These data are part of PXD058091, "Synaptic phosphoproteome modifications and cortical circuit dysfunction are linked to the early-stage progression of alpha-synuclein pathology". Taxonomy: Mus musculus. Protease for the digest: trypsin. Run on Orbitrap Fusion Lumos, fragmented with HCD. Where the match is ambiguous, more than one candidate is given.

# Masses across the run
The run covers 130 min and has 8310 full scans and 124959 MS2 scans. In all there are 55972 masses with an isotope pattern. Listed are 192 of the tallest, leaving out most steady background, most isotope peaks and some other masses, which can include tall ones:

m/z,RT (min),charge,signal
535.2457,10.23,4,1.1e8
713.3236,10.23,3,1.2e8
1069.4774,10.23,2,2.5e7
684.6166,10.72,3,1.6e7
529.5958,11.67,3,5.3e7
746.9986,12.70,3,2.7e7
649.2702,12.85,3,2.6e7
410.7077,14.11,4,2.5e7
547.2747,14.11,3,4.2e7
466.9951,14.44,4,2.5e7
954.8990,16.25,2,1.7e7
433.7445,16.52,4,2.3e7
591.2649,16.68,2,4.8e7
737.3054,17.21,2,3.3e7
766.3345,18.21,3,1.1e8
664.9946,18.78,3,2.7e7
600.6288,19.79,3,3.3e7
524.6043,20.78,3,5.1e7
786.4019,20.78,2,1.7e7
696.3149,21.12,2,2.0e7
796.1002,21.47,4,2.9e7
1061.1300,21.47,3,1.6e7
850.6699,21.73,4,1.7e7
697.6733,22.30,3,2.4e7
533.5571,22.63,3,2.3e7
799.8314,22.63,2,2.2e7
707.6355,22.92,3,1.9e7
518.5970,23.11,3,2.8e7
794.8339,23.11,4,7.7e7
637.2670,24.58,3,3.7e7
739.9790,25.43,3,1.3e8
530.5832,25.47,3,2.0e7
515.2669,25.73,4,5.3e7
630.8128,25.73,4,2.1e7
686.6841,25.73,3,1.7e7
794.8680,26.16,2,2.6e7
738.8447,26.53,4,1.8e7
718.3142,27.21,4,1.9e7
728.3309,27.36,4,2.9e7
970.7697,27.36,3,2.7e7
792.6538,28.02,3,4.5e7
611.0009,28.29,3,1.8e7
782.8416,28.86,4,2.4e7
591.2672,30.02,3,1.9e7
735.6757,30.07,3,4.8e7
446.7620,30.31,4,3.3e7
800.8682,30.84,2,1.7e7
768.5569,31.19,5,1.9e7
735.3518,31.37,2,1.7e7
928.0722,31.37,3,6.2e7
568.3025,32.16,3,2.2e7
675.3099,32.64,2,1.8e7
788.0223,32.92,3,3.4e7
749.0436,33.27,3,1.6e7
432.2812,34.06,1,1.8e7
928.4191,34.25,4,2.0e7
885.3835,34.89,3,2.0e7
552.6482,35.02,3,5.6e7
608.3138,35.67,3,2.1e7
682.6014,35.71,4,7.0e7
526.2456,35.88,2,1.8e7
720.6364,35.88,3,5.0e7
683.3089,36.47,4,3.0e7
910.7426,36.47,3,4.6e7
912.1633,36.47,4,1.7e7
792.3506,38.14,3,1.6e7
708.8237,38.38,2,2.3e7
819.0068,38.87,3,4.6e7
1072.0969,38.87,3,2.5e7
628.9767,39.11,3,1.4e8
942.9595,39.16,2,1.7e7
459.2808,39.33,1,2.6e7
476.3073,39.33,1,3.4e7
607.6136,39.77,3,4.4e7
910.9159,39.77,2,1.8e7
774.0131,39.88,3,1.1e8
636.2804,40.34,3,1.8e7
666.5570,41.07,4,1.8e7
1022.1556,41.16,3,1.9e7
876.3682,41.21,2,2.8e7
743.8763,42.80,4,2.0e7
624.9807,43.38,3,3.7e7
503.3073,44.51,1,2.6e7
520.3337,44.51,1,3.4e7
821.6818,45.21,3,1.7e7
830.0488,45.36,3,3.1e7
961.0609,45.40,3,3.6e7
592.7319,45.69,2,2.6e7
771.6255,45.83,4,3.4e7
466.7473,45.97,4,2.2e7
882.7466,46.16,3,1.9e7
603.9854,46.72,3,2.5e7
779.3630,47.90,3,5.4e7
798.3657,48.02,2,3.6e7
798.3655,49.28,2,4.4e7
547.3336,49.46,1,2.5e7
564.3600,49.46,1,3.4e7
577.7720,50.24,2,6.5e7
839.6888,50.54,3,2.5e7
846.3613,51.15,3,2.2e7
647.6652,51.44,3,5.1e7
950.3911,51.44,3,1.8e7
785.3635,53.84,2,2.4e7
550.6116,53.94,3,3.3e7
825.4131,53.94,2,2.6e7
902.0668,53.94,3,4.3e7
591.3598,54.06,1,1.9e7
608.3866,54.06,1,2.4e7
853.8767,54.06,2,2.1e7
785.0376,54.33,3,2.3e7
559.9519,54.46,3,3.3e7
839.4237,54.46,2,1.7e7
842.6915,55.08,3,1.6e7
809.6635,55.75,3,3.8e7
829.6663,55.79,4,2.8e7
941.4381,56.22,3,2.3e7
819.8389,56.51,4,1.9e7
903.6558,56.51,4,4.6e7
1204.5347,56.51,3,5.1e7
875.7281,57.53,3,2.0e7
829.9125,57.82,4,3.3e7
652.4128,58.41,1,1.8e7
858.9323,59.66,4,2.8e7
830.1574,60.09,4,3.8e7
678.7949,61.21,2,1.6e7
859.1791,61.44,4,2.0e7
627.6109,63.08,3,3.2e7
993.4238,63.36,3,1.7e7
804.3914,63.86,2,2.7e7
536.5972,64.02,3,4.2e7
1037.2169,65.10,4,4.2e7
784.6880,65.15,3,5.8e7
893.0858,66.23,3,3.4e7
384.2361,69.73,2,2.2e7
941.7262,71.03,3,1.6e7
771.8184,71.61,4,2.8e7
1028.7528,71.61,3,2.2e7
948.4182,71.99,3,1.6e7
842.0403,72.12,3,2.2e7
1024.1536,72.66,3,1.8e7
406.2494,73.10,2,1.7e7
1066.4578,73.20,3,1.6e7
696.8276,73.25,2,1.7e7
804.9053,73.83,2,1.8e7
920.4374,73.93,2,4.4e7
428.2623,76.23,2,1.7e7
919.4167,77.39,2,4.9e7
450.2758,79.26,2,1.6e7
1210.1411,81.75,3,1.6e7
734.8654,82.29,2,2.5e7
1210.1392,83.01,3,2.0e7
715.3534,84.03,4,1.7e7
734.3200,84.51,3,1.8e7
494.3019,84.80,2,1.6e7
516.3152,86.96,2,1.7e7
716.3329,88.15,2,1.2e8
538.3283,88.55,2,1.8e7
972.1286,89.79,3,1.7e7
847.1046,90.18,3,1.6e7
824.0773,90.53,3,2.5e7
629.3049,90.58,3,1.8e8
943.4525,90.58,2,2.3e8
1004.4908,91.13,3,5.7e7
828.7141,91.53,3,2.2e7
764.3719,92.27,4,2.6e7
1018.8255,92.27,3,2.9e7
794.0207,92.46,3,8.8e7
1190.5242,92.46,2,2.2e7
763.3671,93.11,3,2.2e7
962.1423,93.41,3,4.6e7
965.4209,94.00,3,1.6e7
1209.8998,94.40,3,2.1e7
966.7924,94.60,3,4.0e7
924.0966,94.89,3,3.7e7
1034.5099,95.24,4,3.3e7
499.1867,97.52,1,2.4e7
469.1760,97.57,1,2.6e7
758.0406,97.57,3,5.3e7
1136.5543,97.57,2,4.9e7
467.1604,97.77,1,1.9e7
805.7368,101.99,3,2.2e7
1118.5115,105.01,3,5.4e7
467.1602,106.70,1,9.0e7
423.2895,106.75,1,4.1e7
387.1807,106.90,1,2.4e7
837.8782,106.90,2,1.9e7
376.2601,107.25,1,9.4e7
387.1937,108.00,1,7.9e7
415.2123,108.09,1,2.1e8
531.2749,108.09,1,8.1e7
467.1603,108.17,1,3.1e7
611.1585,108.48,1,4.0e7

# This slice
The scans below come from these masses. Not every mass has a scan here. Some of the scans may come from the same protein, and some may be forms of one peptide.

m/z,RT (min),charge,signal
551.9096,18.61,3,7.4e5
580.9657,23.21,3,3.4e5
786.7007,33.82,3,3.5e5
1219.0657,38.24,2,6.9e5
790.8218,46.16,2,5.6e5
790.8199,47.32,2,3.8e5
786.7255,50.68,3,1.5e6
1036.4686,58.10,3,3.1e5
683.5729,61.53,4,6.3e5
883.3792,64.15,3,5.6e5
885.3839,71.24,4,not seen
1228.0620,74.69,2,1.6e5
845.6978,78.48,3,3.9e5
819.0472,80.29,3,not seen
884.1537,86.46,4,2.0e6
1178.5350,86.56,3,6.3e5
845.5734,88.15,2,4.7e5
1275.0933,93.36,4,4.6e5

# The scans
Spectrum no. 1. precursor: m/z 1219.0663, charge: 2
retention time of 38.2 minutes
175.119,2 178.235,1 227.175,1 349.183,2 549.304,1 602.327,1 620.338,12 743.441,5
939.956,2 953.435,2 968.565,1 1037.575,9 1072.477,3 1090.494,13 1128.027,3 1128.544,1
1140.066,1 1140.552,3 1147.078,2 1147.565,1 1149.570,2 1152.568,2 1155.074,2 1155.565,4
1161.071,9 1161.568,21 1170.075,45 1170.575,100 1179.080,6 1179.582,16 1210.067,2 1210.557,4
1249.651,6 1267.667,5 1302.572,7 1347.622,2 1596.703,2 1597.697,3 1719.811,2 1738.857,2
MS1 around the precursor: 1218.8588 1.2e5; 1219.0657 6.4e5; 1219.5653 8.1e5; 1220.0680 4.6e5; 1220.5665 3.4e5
Fragment matches: 175.119: y1; 349.183: y3; 549.304: y5; 620.338: y6; 953.435: y9; 1090.494: y10; 1302.572: y12; 227.175: b2; 743.441: b7; 1347.622: b12; 602.327: y6-H2O; 1072.477: y10-H2O; 1596.703: y15-H3PO4; 1037.575: b10-H3PO4; 1249.651: b12-H3PO4; 1719.811: b16-H3PO4; 1170.075: prec-H3PO4²⁺; 1210.067: prec-H2O²⁺; 1210.557: prec-NH3²⁺; 1170.575: prec-H3PO4²⁺ M+1; 1597.697: y15-H3PO4 M+1
First choice: ILVSSSRPQS(+79.97)PDHMSDASISSR
Reliability: highly likely, 90%

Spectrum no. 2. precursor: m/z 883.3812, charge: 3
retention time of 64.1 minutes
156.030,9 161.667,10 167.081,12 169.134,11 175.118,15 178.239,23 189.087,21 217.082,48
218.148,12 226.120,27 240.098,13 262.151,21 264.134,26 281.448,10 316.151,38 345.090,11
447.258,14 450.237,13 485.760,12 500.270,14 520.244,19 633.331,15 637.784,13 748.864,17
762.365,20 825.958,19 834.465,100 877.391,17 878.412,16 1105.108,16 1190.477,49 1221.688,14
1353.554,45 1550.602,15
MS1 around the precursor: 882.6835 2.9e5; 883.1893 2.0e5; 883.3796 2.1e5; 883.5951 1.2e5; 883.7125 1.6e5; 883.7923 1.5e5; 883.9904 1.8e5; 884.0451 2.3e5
Fragment matches: 175.118: y1; 262.151: y2; 520.244: y4; 633.331: y5; 762.365: y6; 877.391: y7; 1550.602: y12; 217.082: b2; 316.151: b3; 500.270: b5; 1190.477: y10-H3PO4; 1353.554: y11-H3PO4; 189.087: a2
First choice: SEVIAVEESGPVYDS(+79.97)EDELEESR
Reliability: almost certain, 99%

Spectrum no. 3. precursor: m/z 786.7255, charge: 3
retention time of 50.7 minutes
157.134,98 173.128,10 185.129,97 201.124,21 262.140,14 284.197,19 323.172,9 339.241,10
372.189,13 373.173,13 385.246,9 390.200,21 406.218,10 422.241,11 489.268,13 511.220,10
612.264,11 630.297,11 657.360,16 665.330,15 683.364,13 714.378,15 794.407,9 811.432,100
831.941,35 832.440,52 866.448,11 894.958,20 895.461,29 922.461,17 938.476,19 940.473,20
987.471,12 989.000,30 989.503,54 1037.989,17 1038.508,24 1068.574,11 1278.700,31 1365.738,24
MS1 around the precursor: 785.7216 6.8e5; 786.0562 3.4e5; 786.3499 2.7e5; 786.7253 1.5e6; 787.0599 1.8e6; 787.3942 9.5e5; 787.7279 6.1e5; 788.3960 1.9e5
Fragment matches: 262.140: y2; 390.200: y3; 489.268: y4; 657.360: y6; 714.378: y7; 811.432: y8; 406.218: y8²⁺; 940.473: y9; 1068.574: y10; 1278.700: y12; 1365.738: y13; 831.941: y16²⁺; 987.471: y19²⁺; 1037.989: y20²⁺; 185.129: b2; 284.197: b3; 385.246: b4; 372.189: y3-H2O; 373.173: y3-NH3; 794.407: y8-NH3; 922.461: y9-H2O; 866.448: y17-H3PO4²⁺; 894.958: y18-H3PO4²⁺; 938.476: y19-H3PO4²⁺; 989.000: y20-H3PO4²⁺; 895.461: b10-H3PO4; 157.134: a2; 173.128: internal VT-CO; 201.124: internal VT; 323.172: internal PGPA; 339.241: internal PLK; 422.241: internal PGPAV; 832.440: y16²⁺ M+1; 989.503: y20-H3PO4²⁺ M+1
First choice: ALVTSGS(+79.97)PAESPLKEPGPAVQDK
Reliability: almost certain, 99%

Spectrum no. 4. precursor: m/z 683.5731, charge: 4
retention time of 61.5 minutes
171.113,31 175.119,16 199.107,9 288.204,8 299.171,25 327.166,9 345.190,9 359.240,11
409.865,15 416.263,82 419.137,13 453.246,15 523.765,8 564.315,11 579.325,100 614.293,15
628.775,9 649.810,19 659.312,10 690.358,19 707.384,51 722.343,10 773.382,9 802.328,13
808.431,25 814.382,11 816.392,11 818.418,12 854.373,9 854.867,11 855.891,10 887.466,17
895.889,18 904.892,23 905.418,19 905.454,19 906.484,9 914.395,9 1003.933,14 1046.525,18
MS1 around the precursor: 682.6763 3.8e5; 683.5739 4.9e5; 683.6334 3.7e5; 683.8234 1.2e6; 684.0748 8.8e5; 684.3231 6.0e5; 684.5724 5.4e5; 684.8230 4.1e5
Fragment matches: 175.119: y1; 288.204: y2; 359.240: y3; 416.263: y4; 579.325: y5; 707.384: y6; 808.431: y7; 453.246: y8²⁺; 171.113: b2; 299.171: b3; 690.358: y6-NH3; 887.466: y8-H2O; 905.454: y16-H3PO4²⁺; 659.312: b7-H2O; 722.343: b13-H3PO4²⁺; 814.382: b15-H3PO4²⁺; 854.373: b15-H2O²⁺; 854.867: b15-NH3²⁺; 904.892: b16-H2O²⁺; 1003.933: b18-H2O²⁺; 199.107: internal TP; 327.166: internal PTQ
First choice: GLQFGSSFQRHS(+79.97)EPSTPTQYGALR
Reliability: more likely than not, 70%
Other candidates: GLQFGS(+79.97)SFQRHSEPSTPTQYGALR - less likely, 15%; GLQFGSS(+79.97)FQRHSEPSTPTQYGALR - less likely, 10%

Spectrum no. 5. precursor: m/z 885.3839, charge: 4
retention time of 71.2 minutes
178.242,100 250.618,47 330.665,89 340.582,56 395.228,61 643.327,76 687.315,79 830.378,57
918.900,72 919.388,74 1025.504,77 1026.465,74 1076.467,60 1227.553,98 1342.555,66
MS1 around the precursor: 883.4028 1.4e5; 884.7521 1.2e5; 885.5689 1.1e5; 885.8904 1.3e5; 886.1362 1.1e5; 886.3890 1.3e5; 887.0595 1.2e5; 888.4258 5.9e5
Fragment matches: 643.327: y5; 1025.504: y9; 1227.553: y11; 1342.555: y12; 687.315: b6; 395.228: b4-H3PO4
First choice: T(+79.97)PLTPPPASGTSSNTDVC(+57.02)SVFDSDHSASPFHSR
Reliability: about even, 40%
Other candidates: TPLT(+79.97)PPPASGTSSNTDVC(+57.02)SVFDSDHSASPFHSR - less likely, 10%

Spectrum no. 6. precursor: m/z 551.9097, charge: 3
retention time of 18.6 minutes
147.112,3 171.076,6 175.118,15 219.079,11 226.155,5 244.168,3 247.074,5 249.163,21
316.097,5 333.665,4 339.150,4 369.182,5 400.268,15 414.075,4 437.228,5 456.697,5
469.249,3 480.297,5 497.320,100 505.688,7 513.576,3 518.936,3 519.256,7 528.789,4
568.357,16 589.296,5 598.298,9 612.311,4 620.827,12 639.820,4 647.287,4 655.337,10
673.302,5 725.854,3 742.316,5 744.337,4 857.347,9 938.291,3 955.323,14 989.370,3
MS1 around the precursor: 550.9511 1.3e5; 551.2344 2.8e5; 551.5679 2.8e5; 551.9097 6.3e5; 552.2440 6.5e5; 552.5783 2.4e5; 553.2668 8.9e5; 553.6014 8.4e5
Fragment matches: 175.118: y1; 400.268: y3; 497.320: y4; 249.163: y4²⁺; 568.357: y5; 528.789: y9²⁺; 620.827: y11²⁺; 247.074: b2; 414.075: b3; 955.323: b8; 480.297: y4-NH3; 612.311: y11-NH3²⁺; 655.337: y12-H3PO4²⁺; 316.097: b3-H3PO4; 857.347: b8-H3PO4; 938.291: b8-NH3; 219.079: a2; 519.256: prec-H3PO4³⁺; 226.155: internal PK; 673.302: internal PSKDNM
First choice: DMS(+79.97)PSKDNMAPPKR
Reliability: almost certain, 99%

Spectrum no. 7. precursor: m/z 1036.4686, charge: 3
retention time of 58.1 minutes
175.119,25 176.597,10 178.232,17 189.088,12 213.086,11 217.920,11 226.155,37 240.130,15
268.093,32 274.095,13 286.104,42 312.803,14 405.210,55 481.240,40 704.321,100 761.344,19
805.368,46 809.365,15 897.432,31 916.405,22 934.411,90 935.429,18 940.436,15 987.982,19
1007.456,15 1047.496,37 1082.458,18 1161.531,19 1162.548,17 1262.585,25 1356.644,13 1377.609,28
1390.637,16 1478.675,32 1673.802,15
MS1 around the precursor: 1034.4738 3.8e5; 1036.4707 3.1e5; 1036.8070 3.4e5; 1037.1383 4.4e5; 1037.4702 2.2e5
Fragment matches: 175.119: y1; 405.210: y3; 704.321: y6; 805.368: y7; 934.411: y8; 1047.496: y9; 1161.531: y10; 1262.585: y11; 1377.609: y12; 935.429: y25³⁺; 916.405: y8-H2O; 286.104: b3-H2O; 897.432: b9-H3PO4; 189.088: a2; 226.155: internal PK
First choice: DTSLPKGDT(+79.97)PPPETITDTNLETPSDTER
Reliability: about even, 50%
Other candidates: DTS(+79.97)LPKGDTPPPETITDTNLETPSDTER - less likely, 25%; DT(+79.97)SLPKGDTPPPETITDTNLETPSDTER - less likely, 15%

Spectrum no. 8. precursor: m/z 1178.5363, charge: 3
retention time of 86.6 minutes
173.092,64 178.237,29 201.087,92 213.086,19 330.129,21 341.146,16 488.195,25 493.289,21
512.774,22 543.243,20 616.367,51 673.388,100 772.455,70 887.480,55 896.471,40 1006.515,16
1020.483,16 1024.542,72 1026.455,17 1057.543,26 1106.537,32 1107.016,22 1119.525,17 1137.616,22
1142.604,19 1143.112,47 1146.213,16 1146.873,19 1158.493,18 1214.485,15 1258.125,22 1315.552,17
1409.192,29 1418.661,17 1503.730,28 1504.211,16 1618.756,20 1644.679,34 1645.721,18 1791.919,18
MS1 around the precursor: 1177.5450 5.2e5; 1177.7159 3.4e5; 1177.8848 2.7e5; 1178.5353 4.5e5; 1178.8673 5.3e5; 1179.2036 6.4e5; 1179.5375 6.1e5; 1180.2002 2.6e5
Fragment matches: 616.367: y6; 673.388: y7; 772.455: y8; 887.480: y9; 1024.542: y10; 512.774: y10²⁺; 1137.616: y11; 1791.919: y17; 896.471: y17²⁺; 1106.537: y20²⁺; 201.087: b2; 330.129: b3; 488.195: b5; 1057.543: y20-H3PO4²⁺; 1142.604: y22-H3PO4²⁺; 1409.192: y27-H3PO4²⁺; 1644.679: b16-H3PO4; 1315.552: b24-NH3²⁺; 173.092: a2; 1143.112: y22-H3PO4²⁺ M+1
First choice: AEETGMSSEDDGLPRS(+79.97)PPEMSLLHDVGPGTTIK
Reliability: highly likely, 90%

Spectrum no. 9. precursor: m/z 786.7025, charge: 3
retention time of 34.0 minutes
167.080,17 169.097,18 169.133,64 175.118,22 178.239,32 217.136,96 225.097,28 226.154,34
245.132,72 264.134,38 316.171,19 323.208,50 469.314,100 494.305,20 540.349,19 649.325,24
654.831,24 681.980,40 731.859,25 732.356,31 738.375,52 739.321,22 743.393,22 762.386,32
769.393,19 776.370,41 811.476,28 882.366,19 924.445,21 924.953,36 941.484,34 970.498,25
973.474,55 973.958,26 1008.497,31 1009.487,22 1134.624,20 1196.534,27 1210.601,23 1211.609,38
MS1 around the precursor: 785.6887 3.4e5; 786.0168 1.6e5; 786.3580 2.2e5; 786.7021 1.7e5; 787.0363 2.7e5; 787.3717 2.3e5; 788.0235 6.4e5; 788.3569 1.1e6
Fragment matches: 469.314: y4; 540.349: y5; 811.476: y8; 1134.624: y11; 245.132: b2; 316.171: b3; 924.445: y17-H3PO4²⁺; 1008.497: y19-H3PO4²⁺; 217.136: a2; 323.208: internal PPK; 924.953: y17-H3PO4²⁺ M+1
First choice: IMAPPERDM(+15.99)S(+79.97)PPEGDVAPPKK
Reliability: highly likely, 90%

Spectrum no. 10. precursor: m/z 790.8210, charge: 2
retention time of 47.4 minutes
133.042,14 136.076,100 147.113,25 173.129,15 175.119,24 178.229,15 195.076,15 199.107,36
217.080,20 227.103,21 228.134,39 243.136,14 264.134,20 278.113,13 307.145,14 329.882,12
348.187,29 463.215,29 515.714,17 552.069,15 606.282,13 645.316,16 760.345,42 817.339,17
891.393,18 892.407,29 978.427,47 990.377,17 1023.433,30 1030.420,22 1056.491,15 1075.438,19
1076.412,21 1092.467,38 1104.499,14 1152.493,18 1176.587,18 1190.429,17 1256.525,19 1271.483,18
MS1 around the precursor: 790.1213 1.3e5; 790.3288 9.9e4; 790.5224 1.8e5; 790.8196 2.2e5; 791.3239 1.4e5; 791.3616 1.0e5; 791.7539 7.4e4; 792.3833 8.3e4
Fragment matches: 147.113: y1; 348.187: y3; 463.215: y4; 1190.429: y10; 228.134: b3; 645.316: y6-H3PO4; 760.345: y7-H3PO4; 891.393: y8-H3PO4; 978.427: y9-H3PO4; 1092.467: y10-H3PO4; 278.113: internal YN; 136.076: imm. Y
First choice: GGLYNSMDS(+79.97)LDSNK
Reliability: almost certain, 99%

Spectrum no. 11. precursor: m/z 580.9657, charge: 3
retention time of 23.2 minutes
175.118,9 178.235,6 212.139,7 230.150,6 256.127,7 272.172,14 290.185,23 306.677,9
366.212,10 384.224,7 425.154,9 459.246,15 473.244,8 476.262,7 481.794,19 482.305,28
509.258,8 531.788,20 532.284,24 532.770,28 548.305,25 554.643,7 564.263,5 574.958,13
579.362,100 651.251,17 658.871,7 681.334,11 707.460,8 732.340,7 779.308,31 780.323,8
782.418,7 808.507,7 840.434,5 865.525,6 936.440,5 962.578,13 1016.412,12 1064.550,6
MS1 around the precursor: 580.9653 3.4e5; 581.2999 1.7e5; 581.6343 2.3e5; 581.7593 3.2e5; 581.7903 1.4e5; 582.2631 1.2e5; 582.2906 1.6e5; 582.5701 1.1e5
Fragment matches: 175.118: y1; 272.172: y2; 482.305: y4; 579.362: y5; 290.185: y5²⁺; 707.460: y6; 808.507: y7; 865.525: y8; 962.578: y9; 481.794: y9²⁺; 658.871: y12²⁺; 425.154: b3; 651.251: b5; 779.308: b6; 681.334: b6-H3PO4; 1016.412: b9-H2O; 1064.550: b10-H3PO4; 548.305: prec-H3PO4³⁺; 574.958: prec-H2O³⁺; 212.139: internal TK-H2O; 230.150: internal TK; 256.127: internal PGT; 384.224: internal PGTK
First choice: TRS(+79.97)PEQPGTKPPLPR
Reliability: highly likely, 85%
Other candidates: T(+79.97)RSPEQPGTKPPLPR - less likely, 15%

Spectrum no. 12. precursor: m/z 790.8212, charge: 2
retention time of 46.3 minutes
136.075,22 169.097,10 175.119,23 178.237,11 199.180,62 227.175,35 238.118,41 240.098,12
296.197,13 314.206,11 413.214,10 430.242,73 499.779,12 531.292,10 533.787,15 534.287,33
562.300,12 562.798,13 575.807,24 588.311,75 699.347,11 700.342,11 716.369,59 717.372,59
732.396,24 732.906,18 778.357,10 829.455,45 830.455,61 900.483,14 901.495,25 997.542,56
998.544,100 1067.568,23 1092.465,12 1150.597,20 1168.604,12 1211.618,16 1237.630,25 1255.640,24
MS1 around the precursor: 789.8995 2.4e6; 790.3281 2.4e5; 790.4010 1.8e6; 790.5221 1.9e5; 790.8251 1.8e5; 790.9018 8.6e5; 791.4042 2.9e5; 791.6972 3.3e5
Fragment matches: 778.357: y7; 1092.465: y10-H3PO4; 136.075: imm. Y
First choice: GGLYNS(+79.97)MDSLDSNK
Reliability: about even, 50%
Other candidates: GGLY(+79.97)NSMDSLDSNK - less likely, 5%

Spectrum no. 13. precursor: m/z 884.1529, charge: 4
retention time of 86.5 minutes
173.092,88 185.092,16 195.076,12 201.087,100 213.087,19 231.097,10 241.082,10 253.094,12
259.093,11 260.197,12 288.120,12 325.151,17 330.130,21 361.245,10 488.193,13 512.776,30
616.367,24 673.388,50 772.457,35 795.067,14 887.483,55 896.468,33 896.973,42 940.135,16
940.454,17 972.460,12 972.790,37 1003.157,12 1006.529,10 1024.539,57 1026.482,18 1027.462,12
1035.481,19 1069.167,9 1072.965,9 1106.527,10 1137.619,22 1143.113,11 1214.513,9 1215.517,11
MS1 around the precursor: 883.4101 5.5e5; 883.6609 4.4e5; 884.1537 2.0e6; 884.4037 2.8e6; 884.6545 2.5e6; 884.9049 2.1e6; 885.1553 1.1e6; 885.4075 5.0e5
Same neutral mass as scan 8, in a different charge state and at about the same time. Shared peaks include scan 8's y6, y7, y8, y9, y10, y10²⁺, y11 and y17²⁺.
Fragment matches: 260.197: y2; 361.245: y3; 616.367: y6; 673.388: y7; 772.457: y8; 887.483: y9; 1024.539: y10; 512.776: y10²⁺; 1137.619: y11; 896.468: y17²⁺; 972.460: y27³⁺; 201.087: b2; 330.130: b3; 1006.529: y10-H2O; 173.092: a2; 213.087: internal ET-H2O; 231.097: internal ET; 241.082: internal EE-H2O; 253.094: internal HD; 259.093: internal EE; 288.120: internal ETG; 896.973: y17²⁺ M+1; 972.790: y27³⁺ M+1
First choice: AEETGMSSEDDGLPRS(+79.97)PPEMSLLHDVGPGTTIK
Reliability: about even, 60%
Other candidates: AEETGMSS(+79.97)EDDGLPRSPPEMSLLHDVGPGTTIK - less likely, 10%; AEETGMS(+79.97)SEDDGLPRSPPEMSLLHDVGPGTTIK - less likely, 10%

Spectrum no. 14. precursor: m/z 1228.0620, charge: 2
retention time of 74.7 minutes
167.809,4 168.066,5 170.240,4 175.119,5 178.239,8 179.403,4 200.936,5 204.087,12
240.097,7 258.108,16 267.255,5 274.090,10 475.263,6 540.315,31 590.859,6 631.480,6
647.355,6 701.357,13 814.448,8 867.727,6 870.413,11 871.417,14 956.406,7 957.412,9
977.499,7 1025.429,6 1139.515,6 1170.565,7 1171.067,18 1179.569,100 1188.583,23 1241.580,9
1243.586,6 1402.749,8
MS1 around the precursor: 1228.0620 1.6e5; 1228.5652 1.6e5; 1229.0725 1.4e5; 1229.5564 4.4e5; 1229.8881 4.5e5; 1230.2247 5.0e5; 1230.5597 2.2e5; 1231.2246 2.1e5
Fragment matches: 175.119: y1; 475.263: y4; 701.357: y6; 814.448: y7; 977.499: y8; 956.406: b9; 1025.429: b10-H3PO4
First choice: (-17.03)-QNSATERADS(+79.97)IEIYIPEAQTR
Reliability: more likely than not, 80%
Other candidates: (-17.03)-QNSATERADSIEIY(+79.97)IPEAQTR - less likely, 5%

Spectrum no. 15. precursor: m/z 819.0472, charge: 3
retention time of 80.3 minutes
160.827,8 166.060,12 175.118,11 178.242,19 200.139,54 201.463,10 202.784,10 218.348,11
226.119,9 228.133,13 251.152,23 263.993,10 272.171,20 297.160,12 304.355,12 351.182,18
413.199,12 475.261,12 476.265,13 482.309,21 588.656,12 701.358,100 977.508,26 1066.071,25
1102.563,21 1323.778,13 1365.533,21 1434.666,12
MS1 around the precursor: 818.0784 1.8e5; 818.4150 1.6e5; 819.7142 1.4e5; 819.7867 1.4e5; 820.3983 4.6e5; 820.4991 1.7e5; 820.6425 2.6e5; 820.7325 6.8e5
Fragment matches: 175.118: y1; 475.261: y4; 701.358: y6; 351.182: y6²⁺; 977.508: y8; 1365.533: b12
First choice: (-17.03)-QNSATERADS(+79.97)IEIYIPEAQTR
Reliability: about even, 40%
Other candidates: (-17.03)-QNS(+79.97)ATERADSIEIYIPEAQTR - less likely, 30%; (-17.03)-QNSAT(+79.97)ERADSIEIYIPEAQTR - less likely, 20%

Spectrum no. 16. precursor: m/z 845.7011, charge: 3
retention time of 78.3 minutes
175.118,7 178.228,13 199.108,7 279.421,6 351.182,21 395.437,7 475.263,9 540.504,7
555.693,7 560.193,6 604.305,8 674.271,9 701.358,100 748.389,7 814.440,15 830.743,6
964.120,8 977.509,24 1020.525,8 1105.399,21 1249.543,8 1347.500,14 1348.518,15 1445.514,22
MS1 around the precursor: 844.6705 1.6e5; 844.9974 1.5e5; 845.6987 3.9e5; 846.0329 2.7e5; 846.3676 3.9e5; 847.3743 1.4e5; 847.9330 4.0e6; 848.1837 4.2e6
Fragment matches: 175.118: y1; 475.263: y4; 604.305: y5; 701.358: y6; 351.182: y6²⁺; 814.440: y7; 977.509: y8; 1445.514: b12; 1105.399: b10-H3PO4; 674.271: b12-H3PO4²⁺
First choice: (-17.03)-QNS(+79.97)ATERADS(+79.97)IEIYIPEAQTR
Reliability: about even, 45%
Other candidates: (-17.03)-QNS(+79.97)AT(+79.97)ERADSIEIYIPEAQTR - less likely, 25%; (-17.03)-QNSAT(+79.97)ERADS(+79.97)IEIYIPEAQTR - less likely, 20%

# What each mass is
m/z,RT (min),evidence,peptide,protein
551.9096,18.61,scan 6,DMS(+79.97)PSKDNMAPPKR,Cracdl
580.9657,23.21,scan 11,TRS(+79.97)PEQPGTKPPLPR (site uncertain),Cracdl
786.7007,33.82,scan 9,IMAPPERDM(+15.99)S(+79.97)PPEGDVAPPKK,Cracdl
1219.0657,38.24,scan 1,ILVSSSRPQS(+79.97)PDHMSDASISSR,Cracdl
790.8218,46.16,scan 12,GGLYNS(+79.97)MDSLDSNK (only a guess),"Dlgap2, if the peptide is right"
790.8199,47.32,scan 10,GGLYNSMDS(+79.97)LDSNK,Dlgap2
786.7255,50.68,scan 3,ALVTSGS(+79.97)PAESPLKEPGPAVQDK,Cracdl
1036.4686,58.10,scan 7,DTSLPKGDT(+79.97)PPPETITDTNLETPSDTER (site uncertain),Cracdl
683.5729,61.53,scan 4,GLQFGSSFQRHS(+79.97)EPSTPTQYGALR (site uncertain),Dlgap2
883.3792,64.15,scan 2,SEVIAVEESGPVYDS(+79.97)EDELEESR,Cracdl
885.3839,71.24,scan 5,T(+79.97)PLTPPPASGTSSNTDVC(+57.02)SVFDSDHSASPFHSR (only a guess),"Sos1, if the peptide is right"
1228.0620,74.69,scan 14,(-17.03)-QNSATERADS(+79.97)IEIYIPEAQTR (site uncertain),Dlgap2
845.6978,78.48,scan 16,(-17.03)-QNS(+79.97)ATERADS(+79.97)IEIYIPEAQTR (site uncertain),Dlgap2
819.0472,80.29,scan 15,(-17.03)-QNSATERADS(+79.97)IEIYIPEAQTR (site uncertain),Dlgap2
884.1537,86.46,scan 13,AEETGMSSEDDGLPRS(+79.97)PPEMSLLHDVGPGTTIK (site uncertain),Cracdl
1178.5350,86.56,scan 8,AEETGMSSEDDGLPRS(+79.97)PPEMSLLHDVGPGTTIK,Cracdl
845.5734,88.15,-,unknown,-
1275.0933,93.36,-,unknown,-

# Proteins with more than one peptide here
- Scans 1, 2, 3, 6, 7, 8, 9, 11 and 13: 8 peptides of Capping protein inhibiting regulator of actin like (Cracdl, E9Q3M9). These scans cover residues 61-83, 147-201, 463-476, 498-518, 652-679, 724-746 and 959-973 of its 1175 residues.
- Scans 4, 10, 14, 15 and 16: 3 peptides of Disks large-associated protein 2 (Dlgap2, Q8BJ42). These scans cover residues 662-675, 800-823 and 1038-1058 of its 1059 residues. Scan 12 may belong here too.